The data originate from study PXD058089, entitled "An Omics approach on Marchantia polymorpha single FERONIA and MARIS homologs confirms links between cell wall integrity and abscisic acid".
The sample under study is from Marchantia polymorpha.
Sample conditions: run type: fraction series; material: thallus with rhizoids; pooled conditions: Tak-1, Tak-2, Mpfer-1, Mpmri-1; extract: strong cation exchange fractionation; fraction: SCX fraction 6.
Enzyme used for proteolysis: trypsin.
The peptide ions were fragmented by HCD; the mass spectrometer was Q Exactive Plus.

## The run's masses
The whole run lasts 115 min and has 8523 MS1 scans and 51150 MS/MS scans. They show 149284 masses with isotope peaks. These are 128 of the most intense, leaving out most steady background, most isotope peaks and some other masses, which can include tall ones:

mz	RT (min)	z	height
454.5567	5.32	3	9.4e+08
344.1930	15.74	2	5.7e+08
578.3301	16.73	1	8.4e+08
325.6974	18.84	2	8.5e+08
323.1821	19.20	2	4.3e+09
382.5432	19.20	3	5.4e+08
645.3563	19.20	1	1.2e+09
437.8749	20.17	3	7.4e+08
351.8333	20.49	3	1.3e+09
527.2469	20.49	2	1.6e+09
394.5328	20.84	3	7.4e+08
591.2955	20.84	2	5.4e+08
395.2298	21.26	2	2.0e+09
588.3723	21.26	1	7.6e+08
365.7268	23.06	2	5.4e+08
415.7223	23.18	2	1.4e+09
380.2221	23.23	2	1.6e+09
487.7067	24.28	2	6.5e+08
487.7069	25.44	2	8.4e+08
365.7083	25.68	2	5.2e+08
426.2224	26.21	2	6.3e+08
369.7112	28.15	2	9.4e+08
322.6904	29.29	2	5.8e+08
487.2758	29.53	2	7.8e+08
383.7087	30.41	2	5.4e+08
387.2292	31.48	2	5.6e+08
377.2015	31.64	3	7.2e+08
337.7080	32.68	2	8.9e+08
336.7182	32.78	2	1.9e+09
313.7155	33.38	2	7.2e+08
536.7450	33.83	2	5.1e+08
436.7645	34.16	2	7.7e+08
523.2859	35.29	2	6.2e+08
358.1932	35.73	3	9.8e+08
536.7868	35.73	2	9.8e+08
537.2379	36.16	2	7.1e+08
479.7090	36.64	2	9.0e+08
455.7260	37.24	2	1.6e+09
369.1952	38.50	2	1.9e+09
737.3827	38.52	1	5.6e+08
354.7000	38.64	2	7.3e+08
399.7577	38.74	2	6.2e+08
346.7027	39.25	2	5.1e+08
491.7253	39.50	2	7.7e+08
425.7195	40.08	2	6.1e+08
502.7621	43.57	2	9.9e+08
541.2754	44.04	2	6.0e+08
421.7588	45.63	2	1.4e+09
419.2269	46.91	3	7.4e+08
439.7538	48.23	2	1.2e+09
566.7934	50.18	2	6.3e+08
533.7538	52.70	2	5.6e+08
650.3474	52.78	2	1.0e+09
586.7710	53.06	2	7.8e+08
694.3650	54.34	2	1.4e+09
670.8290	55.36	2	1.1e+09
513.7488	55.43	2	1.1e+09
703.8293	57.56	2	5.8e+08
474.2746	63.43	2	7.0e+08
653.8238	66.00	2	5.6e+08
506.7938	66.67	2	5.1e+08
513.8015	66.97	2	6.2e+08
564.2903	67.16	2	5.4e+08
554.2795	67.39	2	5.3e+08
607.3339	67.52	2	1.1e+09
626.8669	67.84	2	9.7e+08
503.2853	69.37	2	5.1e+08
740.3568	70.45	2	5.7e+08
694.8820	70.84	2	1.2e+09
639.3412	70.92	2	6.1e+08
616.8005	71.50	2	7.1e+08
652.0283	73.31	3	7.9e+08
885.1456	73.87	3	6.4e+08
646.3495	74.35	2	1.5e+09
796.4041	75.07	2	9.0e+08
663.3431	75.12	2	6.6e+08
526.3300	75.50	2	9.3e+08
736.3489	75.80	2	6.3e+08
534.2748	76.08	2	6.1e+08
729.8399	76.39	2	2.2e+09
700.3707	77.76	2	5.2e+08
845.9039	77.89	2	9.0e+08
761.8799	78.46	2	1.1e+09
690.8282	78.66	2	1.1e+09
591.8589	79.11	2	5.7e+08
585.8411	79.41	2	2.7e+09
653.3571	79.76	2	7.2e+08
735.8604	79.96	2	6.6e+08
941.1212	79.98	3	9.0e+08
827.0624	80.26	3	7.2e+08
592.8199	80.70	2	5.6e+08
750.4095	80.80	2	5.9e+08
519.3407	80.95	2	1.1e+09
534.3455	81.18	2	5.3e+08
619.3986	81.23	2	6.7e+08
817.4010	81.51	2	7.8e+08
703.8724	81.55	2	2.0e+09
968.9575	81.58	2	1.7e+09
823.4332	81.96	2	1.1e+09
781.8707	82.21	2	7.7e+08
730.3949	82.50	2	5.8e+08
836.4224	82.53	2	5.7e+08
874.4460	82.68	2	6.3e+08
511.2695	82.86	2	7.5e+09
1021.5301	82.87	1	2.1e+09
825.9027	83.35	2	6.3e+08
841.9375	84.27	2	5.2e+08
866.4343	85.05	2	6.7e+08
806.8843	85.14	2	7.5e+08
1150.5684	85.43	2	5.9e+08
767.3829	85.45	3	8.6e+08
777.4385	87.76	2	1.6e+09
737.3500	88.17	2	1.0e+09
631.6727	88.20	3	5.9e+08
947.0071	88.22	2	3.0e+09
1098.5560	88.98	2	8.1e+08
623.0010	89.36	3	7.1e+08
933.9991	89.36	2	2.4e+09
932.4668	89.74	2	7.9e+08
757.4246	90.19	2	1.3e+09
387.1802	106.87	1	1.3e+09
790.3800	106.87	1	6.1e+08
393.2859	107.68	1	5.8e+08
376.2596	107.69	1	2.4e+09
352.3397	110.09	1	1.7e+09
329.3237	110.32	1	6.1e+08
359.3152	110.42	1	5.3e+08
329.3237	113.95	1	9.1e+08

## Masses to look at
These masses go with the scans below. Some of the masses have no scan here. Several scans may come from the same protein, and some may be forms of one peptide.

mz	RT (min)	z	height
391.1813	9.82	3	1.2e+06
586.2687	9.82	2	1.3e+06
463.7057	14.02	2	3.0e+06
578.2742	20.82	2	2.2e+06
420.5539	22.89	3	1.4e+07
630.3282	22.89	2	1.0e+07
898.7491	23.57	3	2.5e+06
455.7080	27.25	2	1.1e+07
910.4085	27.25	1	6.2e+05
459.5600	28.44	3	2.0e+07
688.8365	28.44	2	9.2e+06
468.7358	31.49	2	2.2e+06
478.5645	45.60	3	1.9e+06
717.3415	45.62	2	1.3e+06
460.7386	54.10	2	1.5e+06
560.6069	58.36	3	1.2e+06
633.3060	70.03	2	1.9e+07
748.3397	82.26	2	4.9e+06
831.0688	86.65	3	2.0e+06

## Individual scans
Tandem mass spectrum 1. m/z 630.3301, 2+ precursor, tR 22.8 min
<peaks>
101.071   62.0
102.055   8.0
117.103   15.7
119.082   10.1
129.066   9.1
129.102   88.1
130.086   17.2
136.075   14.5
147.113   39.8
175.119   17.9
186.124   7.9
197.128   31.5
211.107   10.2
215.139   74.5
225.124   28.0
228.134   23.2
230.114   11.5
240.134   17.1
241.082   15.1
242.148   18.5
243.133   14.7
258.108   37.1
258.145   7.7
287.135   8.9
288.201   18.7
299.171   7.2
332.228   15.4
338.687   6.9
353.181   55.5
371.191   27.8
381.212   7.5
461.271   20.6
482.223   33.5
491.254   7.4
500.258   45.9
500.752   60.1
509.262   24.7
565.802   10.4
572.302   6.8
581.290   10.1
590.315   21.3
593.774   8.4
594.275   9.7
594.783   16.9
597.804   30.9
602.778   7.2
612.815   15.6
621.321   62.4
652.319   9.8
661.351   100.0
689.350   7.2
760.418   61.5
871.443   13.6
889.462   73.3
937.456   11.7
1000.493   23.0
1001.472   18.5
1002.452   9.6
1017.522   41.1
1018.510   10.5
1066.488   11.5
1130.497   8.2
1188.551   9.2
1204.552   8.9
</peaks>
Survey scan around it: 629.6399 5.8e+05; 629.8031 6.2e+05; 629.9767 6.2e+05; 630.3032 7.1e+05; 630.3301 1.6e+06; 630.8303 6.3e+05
Leading candidate: ELQEVAEEGKK, near certain
Source protein: Uncharacterized protein (AXG93_4888s1070, A0A176VH96)
Interpreted peaks: 101.07: immonium Q, 102.06: a(1), 129.10: y(1)-H2O, 130.09: y(1)-NH3, 147.11: y(1), 186.12: int(GK), 215.14: a(2), 225.12: b(2)-H2O, 230.11: int(QE-CO), 242.15: int(LQ), 243.13: b(2), 258.11: int(QE), 332.23: y(3), 353.18: b(3)-H2O, 371.19: b(3), 461.27: y(4), 482.22: b(4)-H2O, 500.26: y(9)-H2O++, 500.75: y(9)-NH3++, 509.26: y(9)++, 565.80: y(10)++, 572.30: y(5)-H2O, 581.29: b(5)-H2O, 590.32: y(5), 621.32: p-H2O++, 661.35: y(6), 760.42: y(7), 871.44: y(8)-H2O, 889.46: y(8), 1000.49: y(9)-NH3, 1017.52: y(9)

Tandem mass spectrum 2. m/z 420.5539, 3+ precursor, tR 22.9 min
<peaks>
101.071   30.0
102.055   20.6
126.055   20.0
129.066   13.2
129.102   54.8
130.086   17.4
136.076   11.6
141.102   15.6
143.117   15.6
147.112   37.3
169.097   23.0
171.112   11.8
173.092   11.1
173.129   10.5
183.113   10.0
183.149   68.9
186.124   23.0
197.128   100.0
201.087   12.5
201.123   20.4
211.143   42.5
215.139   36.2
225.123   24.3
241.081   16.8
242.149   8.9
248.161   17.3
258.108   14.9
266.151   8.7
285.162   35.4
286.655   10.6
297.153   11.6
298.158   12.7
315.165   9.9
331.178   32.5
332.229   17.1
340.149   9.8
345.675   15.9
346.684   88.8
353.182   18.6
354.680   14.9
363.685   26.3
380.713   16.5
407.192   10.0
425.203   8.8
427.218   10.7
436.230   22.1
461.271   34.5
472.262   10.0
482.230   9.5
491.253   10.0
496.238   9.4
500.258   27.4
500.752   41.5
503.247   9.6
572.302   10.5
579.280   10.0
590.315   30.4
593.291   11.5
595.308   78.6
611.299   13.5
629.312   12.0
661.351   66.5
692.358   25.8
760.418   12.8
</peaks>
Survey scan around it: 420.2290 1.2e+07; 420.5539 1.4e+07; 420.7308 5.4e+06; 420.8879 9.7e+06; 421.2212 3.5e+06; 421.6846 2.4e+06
Same neutral mass as scan 1, in a different charge state and at about the same time. The peaks in common include scan 1's y(1), y(3), y(4), y(5), y(6) and y(7).
Leading candidate: ELQEVAEEGKK, near certain
Source protein: Uncharacterized protein (AXG93_4888s1070, A0A176VH96)
Interpreted peaks: 101.07: immonium Q, 102.06: a(1), 129.10: y(1)-H2O, 130.09: y(1)-NH3, 147.11: y(1), 215.14: a(2), 225.12: b(2)-H2O, 286.66: y(5)-H2O++, 297.15: int(EGK-H2O), 315.17: int(EGK), 331.18: y(6)++, 332.23: y(3), 353.18: b(3)-H2O, 380.71: y(7)++, 436.23: y(8)-H2O++, 461.27: y(4), 500.26: y(9)-H2O++, 500.75: y(9)-NH3++, 572.30: y(5)-H2O, 590.32: y(5), 661.35: y(6), 760.42: y(7)

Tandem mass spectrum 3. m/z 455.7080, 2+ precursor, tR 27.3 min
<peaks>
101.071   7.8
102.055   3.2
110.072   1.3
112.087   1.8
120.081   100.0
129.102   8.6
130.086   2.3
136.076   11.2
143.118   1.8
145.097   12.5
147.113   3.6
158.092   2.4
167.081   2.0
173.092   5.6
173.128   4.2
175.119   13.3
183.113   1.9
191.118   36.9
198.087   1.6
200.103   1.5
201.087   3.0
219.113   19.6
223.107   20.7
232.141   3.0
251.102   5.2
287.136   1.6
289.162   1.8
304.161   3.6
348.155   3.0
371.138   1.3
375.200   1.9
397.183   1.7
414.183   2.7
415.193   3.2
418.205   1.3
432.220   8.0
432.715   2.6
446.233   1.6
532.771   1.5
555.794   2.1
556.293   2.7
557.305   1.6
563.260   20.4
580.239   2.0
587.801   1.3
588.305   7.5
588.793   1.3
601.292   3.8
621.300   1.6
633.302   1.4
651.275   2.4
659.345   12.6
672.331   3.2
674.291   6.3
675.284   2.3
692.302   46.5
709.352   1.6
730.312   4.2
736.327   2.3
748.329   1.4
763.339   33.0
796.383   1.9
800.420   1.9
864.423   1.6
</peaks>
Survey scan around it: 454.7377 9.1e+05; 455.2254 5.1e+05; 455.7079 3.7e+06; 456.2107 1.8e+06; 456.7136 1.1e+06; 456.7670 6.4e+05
Leading candidate: FAEMQER, near certain
Source protein: Uncharacterized protein (AXG93_4888s1070, A0A176VH96)
Interpreted peaks: 101.07: immonium Q, 102.06: immonium E, 112.09: immonium R-NH3, 120.08: immonium F, 158.09: y(1)-NH3, 175.12: y(1), 191.12: a(2), 201.09: int(AE), 219.11: b(2), 287.14: y(2)-NH3, 304.16: y(2), 348.16: b(3), 415.19: y(3)-NH3, 432.22: y(3), 563.26: y(4), 674.29: y(5)-H2O, 692.30: y(5), 763.34: y(6)
Probably mixed in: TAQSIKDVM[+15.9949]AER/3 at m/z 455.57, with 173.09: b(2), 375.20: y(3), 621.30: y(5), 736.33: y(6), 864.42: y(7)

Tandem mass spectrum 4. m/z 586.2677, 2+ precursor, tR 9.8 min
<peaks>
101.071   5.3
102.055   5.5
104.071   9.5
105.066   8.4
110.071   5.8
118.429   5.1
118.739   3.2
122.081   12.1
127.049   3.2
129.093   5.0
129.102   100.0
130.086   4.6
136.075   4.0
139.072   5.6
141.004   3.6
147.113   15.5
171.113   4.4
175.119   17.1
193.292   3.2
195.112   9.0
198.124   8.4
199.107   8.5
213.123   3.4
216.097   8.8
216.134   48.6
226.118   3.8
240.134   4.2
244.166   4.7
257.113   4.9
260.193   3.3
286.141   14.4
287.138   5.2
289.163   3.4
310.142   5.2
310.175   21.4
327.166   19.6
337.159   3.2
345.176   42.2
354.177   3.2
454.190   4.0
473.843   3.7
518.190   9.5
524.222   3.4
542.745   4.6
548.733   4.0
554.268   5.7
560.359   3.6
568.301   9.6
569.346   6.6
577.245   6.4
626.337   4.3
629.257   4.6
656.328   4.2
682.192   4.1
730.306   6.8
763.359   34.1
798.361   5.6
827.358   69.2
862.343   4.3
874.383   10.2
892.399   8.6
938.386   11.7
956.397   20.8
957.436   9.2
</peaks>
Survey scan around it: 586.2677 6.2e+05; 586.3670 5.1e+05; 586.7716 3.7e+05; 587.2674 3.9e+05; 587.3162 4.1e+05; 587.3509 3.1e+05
Leading candidate: SKEPTGM[+15.9949]DYK, near certain
Source protein: Uncharacterized protein (AXG93_4888s1070, A0A176VH96)
Interpreted peaks: 102.06: immonium E, 129.10: y(1)-H2O, 130.09: y(1)-NH3, 136.08: immonium Y, 147.11: y(1), 198.12: b(2)-H2O, 199.11: b(2)-NH3, 216.13: b(2), 310.18: y(2), 327.17: b(3)-H2O, 345.18: b(3), 518.19: int(PTGM[+15.9949]D), 554.27: p-CH4SO++, 629.26: y(5), 730.31: y(6), 763.36: y(7)-CH4SO, 798.36: b(8)-CH4SO, 827.36: y(7), 892.40: y(8)-CH4SO, 938.39: y(8)-H2O, 956.40: y(8)

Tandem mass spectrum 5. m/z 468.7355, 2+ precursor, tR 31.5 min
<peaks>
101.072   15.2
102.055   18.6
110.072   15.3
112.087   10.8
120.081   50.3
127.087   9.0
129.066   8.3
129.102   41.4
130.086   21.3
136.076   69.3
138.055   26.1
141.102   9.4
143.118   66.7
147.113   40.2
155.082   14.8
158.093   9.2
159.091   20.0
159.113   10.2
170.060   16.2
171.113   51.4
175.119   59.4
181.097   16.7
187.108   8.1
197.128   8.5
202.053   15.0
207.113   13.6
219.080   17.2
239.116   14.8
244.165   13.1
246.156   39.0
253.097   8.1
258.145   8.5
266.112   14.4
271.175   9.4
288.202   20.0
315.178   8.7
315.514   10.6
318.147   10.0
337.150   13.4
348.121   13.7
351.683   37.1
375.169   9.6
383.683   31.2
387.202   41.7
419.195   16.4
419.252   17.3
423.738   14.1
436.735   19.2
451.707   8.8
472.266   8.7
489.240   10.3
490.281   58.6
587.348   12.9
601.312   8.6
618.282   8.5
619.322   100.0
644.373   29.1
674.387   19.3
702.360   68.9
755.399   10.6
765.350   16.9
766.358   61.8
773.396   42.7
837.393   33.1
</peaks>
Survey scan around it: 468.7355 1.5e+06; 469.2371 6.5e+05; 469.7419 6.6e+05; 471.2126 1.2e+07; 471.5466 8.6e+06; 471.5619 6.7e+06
Leading candidate: VAM[+15.9949]EAMIR, near certain
Source protein: Uncharacterized protein (AXG93_4888s1070, A0A176VH96)
Interpreted peaks: 102.06: immonium E, 112.09: immonium R-NH3, 143.12: a(2), 158.09: y(1)-NH3, 171.11: b(2), 175.12: y(1), 271.18: y(2)-NH3, 288.20: y(2), 318.15: b(3), 348.12: int(AM[+15.9949]E), 351.68: y(6)-CH4SO++, 375.17: y(6)-NH3++, 383.68: y(6)++, 436.74: p-CH4SO++, 472.27: y(4)-H2O, 490.28: y(4), 601.31: y(5)-H2O, 619.32: y(5), 702.36: y(6)-CH4SO, 766.36: y(6), 773.40: y(7)-CH4SO, 837.39: y(7)

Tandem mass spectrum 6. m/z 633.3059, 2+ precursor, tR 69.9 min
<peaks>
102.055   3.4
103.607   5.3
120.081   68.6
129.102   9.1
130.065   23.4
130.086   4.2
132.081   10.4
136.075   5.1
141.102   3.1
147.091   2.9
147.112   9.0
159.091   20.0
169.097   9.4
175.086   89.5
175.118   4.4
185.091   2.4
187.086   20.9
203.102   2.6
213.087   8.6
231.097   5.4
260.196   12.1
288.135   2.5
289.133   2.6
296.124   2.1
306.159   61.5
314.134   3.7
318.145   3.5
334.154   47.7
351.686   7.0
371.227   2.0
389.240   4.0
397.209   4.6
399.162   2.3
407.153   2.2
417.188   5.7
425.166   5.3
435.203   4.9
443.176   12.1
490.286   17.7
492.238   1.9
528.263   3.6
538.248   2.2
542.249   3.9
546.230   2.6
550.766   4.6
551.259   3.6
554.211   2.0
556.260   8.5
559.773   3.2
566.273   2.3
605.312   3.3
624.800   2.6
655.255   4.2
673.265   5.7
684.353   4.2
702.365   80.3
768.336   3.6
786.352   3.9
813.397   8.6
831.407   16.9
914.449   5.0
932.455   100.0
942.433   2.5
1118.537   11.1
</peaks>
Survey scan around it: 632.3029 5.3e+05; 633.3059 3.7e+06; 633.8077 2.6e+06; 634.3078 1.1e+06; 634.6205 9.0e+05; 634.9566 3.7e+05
Leading candidate: FWTEPDTELK, near certain
Source protein: Uncharacterized protein (AXG93_4888s1070, A0A176VH96)
Interpreted peaks: 102.06: immonium E, 120.08: immonium F, 129.10: y(1)-H2O, 130.09: y(1)-NH3, 147.11: y(1), 159.09: immonium W, 185.09: int(PD-CO), 203.10: int(TE-CO), 213.09: int(PD), 231.10: int(TE), 260.20: y(2), 288.14: int(WT), 296.12: int(PDT-H2O), 306.16: a(2), 314.13: int(PDT), 334.15: b(2), 351.69: y(6)++, 371.23: y(3)-H2O, 389.24: y(3), 417.19: b(3)-H2O, 435.20: b(3), 443.18: int(TEPD), 490.29: y(4), 546.23: b(4)-H2O, 550.77: y(9)-H2O++, 551.26: y(9)-NH3++, 556.26: int(PDTEL), 559.77: y(9)++, 605.31: y(5), 684.35: y(6)-H2O, 702.37: y(6), 813.40: y(7)-H2O, 831.41: y(7), 914.45: y(8)-H2O, 932.46: y(8), 1118.54: y(9)

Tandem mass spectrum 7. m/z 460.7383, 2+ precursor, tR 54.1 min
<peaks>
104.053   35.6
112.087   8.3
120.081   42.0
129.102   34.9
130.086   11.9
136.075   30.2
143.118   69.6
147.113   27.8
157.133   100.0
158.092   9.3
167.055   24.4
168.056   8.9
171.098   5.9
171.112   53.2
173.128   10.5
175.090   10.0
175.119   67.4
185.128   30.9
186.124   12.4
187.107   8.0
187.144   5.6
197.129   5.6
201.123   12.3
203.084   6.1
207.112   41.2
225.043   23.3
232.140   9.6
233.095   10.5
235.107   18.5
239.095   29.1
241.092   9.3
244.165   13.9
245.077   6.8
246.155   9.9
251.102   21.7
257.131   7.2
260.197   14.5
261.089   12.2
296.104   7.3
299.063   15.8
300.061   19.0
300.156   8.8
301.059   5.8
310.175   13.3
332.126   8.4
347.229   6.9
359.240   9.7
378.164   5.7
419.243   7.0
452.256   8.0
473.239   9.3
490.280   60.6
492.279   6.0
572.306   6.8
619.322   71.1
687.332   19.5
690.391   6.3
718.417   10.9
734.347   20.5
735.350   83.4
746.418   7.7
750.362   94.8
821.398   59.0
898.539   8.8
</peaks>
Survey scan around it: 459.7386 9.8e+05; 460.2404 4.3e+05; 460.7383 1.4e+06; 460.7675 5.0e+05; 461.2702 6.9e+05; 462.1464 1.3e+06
Relative to scan 5, the neutral mass is about 15.99 Da lighter. The peaks in common include that scan's b(2), y(1), y(4) and y(5). Shifted by that mass: that scan's y(6) to 750.36, y(7) to 821.40.
Leading candidate: VAMEAMIR, near certain
Source protein: Uncharacterized protein (AXG93_4888s1070, A0A176VH96)
Interpreted peaks: 104.05: immonium M, 112.09: immonium R-NH3, 143.12: a(2), 158.09: y(1)-NH3, 171.11: b(2), 175.12: y(1), 332.13: int(AME), 419.24: y(3), 490.28: y(4), 619.32: y(5), 750.36: y(6), 821.40: y(7)

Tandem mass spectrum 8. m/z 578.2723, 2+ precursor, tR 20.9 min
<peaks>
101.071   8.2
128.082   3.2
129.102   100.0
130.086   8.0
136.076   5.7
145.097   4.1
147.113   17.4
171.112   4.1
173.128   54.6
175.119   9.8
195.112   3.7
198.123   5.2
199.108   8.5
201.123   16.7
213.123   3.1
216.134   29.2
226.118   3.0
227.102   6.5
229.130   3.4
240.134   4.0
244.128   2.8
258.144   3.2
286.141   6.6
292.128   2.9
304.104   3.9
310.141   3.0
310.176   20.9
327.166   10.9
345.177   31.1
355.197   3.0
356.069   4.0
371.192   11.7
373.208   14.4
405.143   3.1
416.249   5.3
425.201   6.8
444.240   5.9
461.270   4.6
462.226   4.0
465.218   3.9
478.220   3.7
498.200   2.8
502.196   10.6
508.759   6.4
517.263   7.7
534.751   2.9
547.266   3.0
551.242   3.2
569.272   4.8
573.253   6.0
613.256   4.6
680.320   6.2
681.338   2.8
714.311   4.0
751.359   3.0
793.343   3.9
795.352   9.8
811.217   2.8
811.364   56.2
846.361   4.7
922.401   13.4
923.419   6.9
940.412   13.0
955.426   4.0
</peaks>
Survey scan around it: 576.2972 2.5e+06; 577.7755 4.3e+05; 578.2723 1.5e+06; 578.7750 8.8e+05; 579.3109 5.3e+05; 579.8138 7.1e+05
Against scan 4, this peptide measures about 15.99 Da lighter. The peaks in common include that scan's b(2), b(3), y(1) and y(2). Shifted by that mass: scan 4's y(6) to 714.31, y(7) to 811.36, y(8) to 940.41.
Leading candidate: SKEPTGMDYK, near certain
Source protein: Uncharacterized protein (AXG93_4888s1070, A0A176VH96)
Interpreted peaks: 129.10: y(1)-H2O, 130.09: y(1)-NH3, 136.08: immonium Y, 147.11: y(1), 198.12: b(2)-H2O, 199.11: b(2)-NH3, 216.13: b(2), 310.18: y(2), 327.17: b(3)-H2O, 345.18: b(3), 355.20: int(KEP), 405.14: int(TGMD), 425.20: y(3), 502.20: int(PTGMD), 534.75: y(9)++, 714.31: y(6), 811.36: y(7), 846.36: b(8), 922.40: y(8)-H2O, 940.41: y(8)

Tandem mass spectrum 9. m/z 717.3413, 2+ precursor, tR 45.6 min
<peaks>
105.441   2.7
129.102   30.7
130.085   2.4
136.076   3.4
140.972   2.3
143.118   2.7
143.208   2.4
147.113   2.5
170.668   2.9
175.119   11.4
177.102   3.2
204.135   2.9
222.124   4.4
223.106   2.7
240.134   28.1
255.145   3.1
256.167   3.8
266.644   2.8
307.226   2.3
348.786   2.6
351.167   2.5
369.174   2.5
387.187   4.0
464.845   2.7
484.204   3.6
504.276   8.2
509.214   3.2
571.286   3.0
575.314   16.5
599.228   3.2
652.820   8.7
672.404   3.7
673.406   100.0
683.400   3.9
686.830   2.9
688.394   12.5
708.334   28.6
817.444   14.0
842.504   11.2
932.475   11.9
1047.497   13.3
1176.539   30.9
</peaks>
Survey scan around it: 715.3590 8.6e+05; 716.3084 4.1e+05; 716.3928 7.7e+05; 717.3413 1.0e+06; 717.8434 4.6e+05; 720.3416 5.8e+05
Leading candidate: EKEDDEIASLER, near certain
Source protein: Patatin (Mp_4g20660, A0AAF6BC18)
Interpreted peaks: 175.12: y(1), 240.13: b(2)-H2O, 369.17: b(3)-H2O, 387.19: b(3), 484.20: b(4)-H2O, 504.28: y(4), 509.21: b(9)++, 575.31: y(5), 599.23: b(5)-H2O, 652.82: y(11)++, 688.39: y(6), 708.33: p-H2O++, 817.44: y(7), 932.48: y(8), 1047.50: y(9), 1176.54: y(10)

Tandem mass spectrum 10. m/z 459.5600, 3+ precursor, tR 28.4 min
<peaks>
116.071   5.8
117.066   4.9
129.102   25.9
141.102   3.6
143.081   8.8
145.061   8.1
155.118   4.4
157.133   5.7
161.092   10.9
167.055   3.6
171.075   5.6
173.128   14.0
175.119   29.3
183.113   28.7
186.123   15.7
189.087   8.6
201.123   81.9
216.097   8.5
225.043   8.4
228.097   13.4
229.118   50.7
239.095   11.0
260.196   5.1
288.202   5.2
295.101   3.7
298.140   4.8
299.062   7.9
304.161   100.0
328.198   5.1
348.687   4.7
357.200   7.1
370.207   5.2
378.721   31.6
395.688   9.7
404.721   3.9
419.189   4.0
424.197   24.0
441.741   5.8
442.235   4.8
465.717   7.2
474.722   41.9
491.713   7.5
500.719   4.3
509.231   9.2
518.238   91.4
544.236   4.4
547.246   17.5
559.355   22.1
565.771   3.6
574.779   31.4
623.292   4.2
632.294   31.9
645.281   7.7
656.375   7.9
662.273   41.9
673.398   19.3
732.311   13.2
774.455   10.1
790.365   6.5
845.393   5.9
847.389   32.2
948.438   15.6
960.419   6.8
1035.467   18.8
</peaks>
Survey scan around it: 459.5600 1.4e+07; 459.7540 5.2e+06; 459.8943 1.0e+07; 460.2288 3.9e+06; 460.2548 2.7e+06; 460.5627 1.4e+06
Leading candidate: LDISTGKDQDER, near certain
Source protein: Uncharacterized protein (AXG93_4888s1070, A0A176VH96)
Interpreted peaks: 161.09: int(ST-CO), 171.08: int(ST-H2O), 175.12: y(1), 186.12: int(GK), 189.09: int(ST), 201.12: a(2), 229.12: b(2), 304.16: y(2), 395.69: y(6)++, 419.19: y(3), 424.20: y(7)++, 465.72: y(8)-H2O++, 474.72: y(8)++, 509.23: y(9)-H2O++, 518.24: y(9)++, 547.25: y(4), 565.77: y(10)-H2O++, 574.78: y(10)++, 623.29: y(11)-H2O++, 632.29: y(11)++, 662.27: y(5), 790.37: y(6), 847.39: y(7), 948.44: y(8), 1035.47: y(9)

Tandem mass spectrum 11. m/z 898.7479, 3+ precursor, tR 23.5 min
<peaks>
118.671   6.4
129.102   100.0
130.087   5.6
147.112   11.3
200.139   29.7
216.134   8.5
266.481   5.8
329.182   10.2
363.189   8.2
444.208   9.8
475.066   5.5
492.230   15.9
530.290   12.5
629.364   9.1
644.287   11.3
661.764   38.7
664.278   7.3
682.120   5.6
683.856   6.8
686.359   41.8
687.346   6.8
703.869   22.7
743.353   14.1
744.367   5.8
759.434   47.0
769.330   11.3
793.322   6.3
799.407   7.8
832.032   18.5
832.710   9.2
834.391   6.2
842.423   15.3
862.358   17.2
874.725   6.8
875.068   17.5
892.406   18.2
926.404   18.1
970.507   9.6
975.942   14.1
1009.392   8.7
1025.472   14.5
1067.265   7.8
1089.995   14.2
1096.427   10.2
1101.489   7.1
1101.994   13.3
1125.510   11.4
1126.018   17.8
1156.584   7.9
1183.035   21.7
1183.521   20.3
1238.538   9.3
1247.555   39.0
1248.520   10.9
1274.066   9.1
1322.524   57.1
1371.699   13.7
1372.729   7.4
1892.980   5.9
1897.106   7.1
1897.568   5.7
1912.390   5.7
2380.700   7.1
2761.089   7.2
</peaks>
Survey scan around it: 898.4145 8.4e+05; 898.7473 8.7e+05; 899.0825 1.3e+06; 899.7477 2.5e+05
Leading candidate: AKEDAEVVKGESKPESSEEGDESEK at M+1, near certain
Source protein: Uncharacterized protein (AXG93_4888s1070, A0A176VH96)
Interpreted peaks: 129.10: y(1)-H2O, 130.09: y(1)-NH3, 147.11: y(1), 200.14: b(2), 216.13: int(SK), 329.18: b(3), 363.19: y(3), 444.21: b(4), 492.23: y(4), 644.29: b(6), 661.76: y(12)++, 664.28: y(6), 686.36: b(13)++, 743.35: b(7), 769.33: y(14)++, 793.32: y(7), 799.41: b(15)++, 832.03: y(23)+++, 842.42: b(8), 862.36: y(16)++, 892.41: p-H2O+++, 926.40: y(17)++, 970.51: b(9), 975.94: y(18)++, 1009.39: y(9), 1025.47: y(19)++, 1090.00: y(20)++, 1096.43: y(10), 1125.51: y(21)++, 1126.02: y(21)++ isotope, 1156.58: b(11), 1183.04: y(22)++, 1238.54: y(23)-H2O++, 1247.56: y(23)++, 1274.07: b(24)++, 1322.52: y(12), 1371.70: b(13)

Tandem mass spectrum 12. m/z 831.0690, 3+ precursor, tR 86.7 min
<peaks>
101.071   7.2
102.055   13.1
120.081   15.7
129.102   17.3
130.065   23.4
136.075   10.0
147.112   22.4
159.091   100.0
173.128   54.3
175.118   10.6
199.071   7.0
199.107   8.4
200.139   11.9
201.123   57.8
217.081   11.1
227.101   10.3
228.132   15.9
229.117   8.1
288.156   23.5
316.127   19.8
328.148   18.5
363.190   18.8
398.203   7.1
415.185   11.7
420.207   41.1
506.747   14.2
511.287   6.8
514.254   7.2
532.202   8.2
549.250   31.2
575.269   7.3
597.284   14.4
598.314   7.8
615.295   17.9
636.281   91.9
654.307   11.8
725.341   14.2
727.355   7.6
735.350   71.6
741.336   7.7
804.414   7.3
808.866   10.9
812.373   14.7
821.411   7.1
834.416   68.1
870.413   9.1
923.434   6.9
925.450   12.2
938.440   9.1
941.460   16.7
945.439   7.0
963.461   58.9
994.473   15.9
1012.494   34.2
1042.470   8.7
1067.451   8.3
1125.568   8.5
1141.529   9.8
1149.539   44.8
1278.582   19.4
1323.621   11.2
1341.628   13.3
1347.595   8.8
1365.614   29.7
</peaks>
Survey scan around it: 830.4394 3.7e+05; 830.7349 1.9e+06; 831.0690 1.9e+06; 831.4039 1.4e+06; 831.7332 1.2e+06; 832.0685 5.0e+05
Leading candidate: TVSPETPTGAALSEWEVVSEGSEK at M+1, near certain
Source protein: Uncharacterized protein (AXG93_4888s1070, A0A176VH96)
Interpreted peaks: 102.06: immonium E, 129.10: y(1)-H2O, 147.11: y(1), 159.09: immonium W, 173.13: a(2), 199.07: int(SE-H2O), 199.11: int(TP), 201.12: b(2), 217.08: int(SE), 227.10: int(PE), 229.12: int(EV), 288.16: b(3), 316.13: int(EW), 328.15: int(PET), 363.19: y(3), 398.20: int(PTGAA), 420.21: y(4), 511.29: int(PTGAAL), 514.25: b(5), 532.20: int(SEWE), 549.25: y(5), 575.27: y(10)++, 597.28: b(6)-H2O, 615.30: b(6), 636.28: y(6), 735.35: y(7), 834.42: y(8), 870.41: b(9), 923.43: b(10)-H2O, 938.44: y(18)++, 941.46: b(10), 945.44: y(9)-H2O, 963.46: y(9), 994.47: b(11)-H2O, 1012.49: b(11), 1125.57: b(12), 1149.54: y(10), 1278.58: y(11), 1347.60: y(12)-H2O, 1365.61: y(12)

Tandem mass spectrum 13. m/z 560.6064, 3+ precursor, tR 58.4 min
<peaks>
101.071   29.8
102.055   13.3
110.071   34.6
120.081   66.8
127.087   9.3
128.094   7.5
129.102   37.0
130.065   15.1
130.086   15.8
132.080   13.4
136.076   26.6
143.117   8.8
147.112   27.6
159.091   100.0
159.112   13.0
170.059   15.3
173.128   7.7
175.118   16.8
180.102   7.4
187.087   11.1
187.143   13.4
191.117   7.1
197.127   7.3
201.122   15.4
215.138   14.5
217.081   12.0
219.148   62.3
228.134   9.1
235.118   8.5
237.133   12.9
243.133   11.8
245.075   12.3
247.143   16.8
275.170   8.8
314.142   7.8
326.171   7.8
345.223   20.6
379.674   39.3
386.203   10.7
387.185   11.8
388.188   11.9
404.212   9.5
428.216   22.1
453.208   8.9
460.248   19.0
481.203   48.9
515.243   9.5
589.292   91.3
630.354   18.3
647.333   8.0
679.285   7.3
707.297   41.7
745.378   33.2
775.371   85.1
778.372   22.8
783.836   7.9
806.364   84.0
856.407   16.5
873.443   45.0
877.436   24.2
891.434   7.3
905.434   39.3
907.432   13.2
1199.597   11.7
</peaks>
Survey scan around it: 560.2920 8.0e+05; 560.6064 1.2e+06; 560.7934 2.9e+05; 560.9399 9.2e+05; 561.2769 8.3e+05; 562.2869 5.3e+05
Leading candidate: DEVHPEVVWGQQEK, near certain
Source protein: Patatin (Mp_4g20660, A0AAF6BC18)
Interpreted peaks: 101.07: immonium Q, 102.06: immonium E, 110.07: immonium H, 129.10: y(1)-H2O, 130.09: y(1)-NH3, 147.11: y(1), 159.09: immonium W, 217.08: a(2), 235.12: int(HP), 237.13: int(VH), 245.08: b(2), 314.14: int(GQQ), 326.17: int(PEV), 379.67: y(6)-NH3++, 386.20: y(3)-H2O, 387.19: y(3)-NH3, 388.19: y(6)++, 404.21: y(3), 453.21: a(4), 481.20: b(4), 515.24: y(4)-NH3, 589.29: y(5), 707.30: b(6), 775.37: y(6), 778.37: a(7), 806.36: b(7), 877.44: a(8), 905.43: b(8), 1199.60: y(10)

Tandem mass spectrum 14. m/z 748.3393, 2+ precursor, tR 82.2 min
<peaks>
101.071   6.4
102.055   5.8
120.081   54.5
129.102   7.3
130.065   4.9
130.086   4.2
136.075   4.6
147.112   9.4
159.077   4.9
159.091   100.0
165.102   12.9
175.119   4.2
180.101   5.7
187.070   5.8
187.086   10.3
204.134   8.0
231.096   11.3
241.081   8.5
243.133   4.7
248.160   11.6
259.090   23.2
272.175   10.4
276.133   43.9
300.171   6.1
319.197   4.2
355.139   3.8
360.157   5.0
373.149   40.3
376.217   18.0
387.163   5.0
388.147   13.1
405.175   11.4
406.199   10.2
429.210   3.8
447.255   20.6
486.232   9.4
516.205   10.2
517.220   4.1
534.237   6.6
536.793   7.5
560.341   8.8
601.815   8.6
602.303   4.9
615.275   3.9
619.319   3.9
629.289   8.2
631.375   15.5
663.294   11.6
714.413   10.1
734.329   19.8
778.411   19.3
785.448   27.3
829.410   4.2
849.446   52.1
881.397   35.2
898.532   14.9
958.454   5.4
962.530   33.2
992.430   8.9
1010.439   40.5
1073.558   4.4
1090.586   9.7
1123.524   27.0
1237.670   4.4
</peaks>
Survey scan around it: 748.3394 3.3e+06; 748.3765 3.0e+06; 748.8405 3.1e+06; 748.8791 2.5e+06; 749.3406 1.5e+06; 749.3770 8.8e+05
Leading candidate: DAWLEFAEQSDGK, near certain
Source protein: Uncharacterized protein (AXG93_4888s1070, A0A176VH96)
Interpreted peaks: 101.07: immonium Q, 102.06: immonium E, 120.08: immonium F, 129.10: y(1)-H2O, 130.09: y(1)-NH3, 147.11: y(1), 159.08: a(2), 159.09: immonium W, 187.07: b(2), 204.13: y(2), 243.13: int(LE), 272.18: int(WL-CO), 300.17: int(WL), 355.14: b(3)-H2O, 373.15: b(3), 388.15: int(QSDG), 429.21: int(WLE), 486.23: b(4), 517.22: y(5)-NH3, 615.28: b(5), 663.29: y(6), 734.33: y(7), 881.40: y(8), 992.43: y(9)-H2O, 1010.44: y(9), 1123.52: y(10)
Probably mixed in: EEFQLAM[+15.9949]ALAGATK/2 at m/z 748.38, with 248.16: y(2), 259.09: b(2), 319.20: y(3), 376.22: y(4), 447.26: y(5), 560.34: y(6), 631.38: y(7), 778.41: y(8), 849.45: y(9), 962.53: y(10), 1090.59: y(11)

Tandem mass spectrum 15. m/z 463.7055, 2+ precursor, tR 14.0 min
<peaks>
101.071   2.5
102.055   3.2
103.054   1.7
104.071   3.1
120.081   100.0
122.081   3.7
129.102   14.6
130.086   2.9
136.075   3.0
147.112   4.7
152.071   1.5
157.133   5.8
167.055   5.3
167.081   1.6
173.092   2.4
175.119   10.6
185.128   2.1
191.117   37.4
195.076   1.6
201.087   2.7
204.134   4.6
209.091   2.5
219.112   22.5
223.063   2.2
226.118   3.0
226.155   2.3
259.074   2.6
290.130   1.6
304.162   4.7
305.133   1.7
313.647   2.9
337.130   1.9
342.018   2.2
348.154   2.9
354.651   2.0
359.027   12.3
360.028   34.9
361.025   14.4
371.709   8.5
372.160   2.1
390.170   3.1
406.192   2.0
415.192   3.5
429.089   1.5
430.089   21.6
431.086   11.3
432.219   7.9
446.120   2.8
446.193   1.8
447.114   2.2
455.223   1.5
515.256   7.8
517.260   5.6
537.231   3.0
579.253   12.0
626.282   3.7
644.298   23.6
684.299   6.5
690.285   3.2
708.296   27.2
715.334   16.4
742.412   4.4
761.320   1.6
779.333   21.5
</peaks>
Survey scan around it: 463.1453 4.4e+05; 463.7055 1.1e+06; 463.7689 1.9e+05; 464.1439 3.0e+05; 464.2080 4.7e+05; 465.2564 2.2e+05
Compared with scan 3, this peptide measures about 15.99 Da heavier. Shared peaks include that scan's b(2), b(3), y(1), y(2) and y(3). Moved by the same mass: scan 3's y(4) to 579.25, y(5) to 708.30, y(6) to 779.33.
Leading candidate: FAEM[+15.9949]QER, near certain
Source protein: Uncharacterized protein (AXG93_4888s1070, A0A176VH96)
Interpreted peaks: 101.07: immonium Q, 102.06: immonium E, 120.08: immonium F, 173.09: int(AE-CO), 175.12: y(1), 191.12: a(2), 201.09: int(AE), 219.11: b(2), 290.13: y(4)++, 304.16: y(2), 348.15: b(3), 354.65: y(5)++, 390.17: y(6)++, 415.19: y(3)-NH3, 432.22: y(3), 515.26: y(4)-CH4SO, 579.25: y(4), 644.30: y(5)-CH4SO, 690.29: y(5)-H2O, 708.30: y(5), 715.33: y(6)-CH4SO, 761.32: y(6)-H2O, 779.33: y(6)

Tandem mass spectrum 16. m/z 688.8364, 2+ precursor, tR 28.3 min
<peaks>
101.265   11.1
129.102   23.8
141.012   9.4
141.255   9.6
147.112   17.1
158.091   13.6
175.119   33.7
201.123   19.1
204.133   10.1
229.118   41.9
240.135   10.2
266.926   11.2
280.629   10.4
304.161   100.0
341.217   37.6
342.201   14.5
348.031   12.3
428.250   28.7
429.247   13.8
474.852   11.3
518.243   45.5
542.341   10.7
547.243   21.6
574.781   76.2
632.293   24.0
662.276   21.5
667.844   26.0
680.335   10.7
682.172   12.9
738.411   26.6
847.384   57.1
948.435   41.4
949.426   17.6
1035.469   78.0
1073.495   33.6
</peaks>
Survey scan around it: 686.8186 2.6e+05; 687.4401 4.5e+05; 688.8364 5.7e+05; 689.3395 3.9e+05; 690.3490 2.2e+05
Same neutral mass as scan 10, in a different charge state and at about the same time. Shared peaks include that scan's y(4), y(5), y(7), y(8), y(9), y(9)++, y(10)++ and y(11)++.
Leading candidate: LDISTGKDQDER, near certain
Source protein: Uncharacterized protein (AXG93_4888s1070, A0A176VH96)
Interpreted peaks: 158.09: y(1)-NH3, 175.12: y(1), 201.12: a(2), 229.12: b(2), 304.16: y(2), 342.20: b(3), 518.24: y(9)++, 547.24: y(4), 574.78: y(10)++, 632.29: y(11)++, 662.28: y(5), 847.38: y(7), 948.44: y(8), 1035.47: y(9), 1073.50: b(10)

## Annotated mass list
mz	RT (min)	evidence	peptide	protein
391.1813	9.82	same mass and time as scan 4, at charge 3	SKEPTGM[+15.9949]DYK	Uncharacterized protein (A0A176VH96)
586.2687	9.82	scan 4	SKEPTGM[+15.9949]DYK	Uncharacterized protein (A0A176VH96)
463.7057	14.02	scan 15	FAEM[+15.9949]QER	Uncharacterized protein (A0A176VH96)
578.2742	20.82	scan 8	SKEPTGMDYK	Uncharacterized protein (A0A176VH96)
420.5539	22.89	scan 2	ELQEVAEEGKK	Uncharacterized protein (A0A176VH96)
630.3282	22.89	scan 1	ELQEVAEEGKK	Uncharacterized protein (A0A176VH96)
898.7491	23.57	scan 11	AKEDAEVVKGESKPESSEEGDESEK at M+1	Uncharacterized protein (A0A176VH96)
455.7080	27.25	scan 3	FAEMQER	Uncharacterized protein (A0A176VH96)
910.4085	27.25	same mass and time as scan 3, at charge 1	FAEMQER	Uncharacterized protein (A0A176VH96)
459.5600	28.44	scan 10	LDISTGKDQDER	Uncharacterized protein (A0A176VH96)
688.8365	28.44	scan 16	LDISTGKDQDER	Uncharacterized protein (A0A176VH96)
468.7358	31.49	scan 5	VAM[+15.9949]EAMIR	Uncharacterized protein (A0A176VH96)
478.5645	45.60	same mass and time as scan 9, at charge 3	EKEDDEIASLER	Patatin (A0AAF6BC18)
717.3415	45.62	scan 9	EKEDDEIASLER	Patatin (A0AAF6BC18)
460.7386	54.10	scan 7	VAMEAMIR	Uncharacterized protein (A0A176VH96)
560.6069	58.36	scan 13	DEVHPEVVWGQQEK	Patatin (A0AAF6BC18)
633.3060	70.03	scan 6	FWTEPDTELK	Uncharacterized protein (A0A176VH96)
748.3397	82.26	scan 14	DAWLEFAEQSDGK	Uncharacterized protein (A0A176VH96)
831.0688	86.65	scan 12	TVSPETPTGAALSEWEVVSEGSEK at M+1	Uncharacterized protein (A0A176VH96)

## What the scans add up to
- Scans 1, 2, 3, 4, 5, 6, 7, 8, 10, 11, 12, 14, 15 and 16: 9 peptides of Uncharacterized protein (AXG93_4888s1070, A0A176VH96). These scans cover residues 82-94, 133-157, 167-190, 205-216, 272-279, 308-317, 682-692, 766-775 and 782-788 of its 793 residues.
- Scans 9 and 13: 2 peptides of Patatin (Mp_4g20660, A0AAF6BC18). These scans cover residues 189-214 of its 467 residues.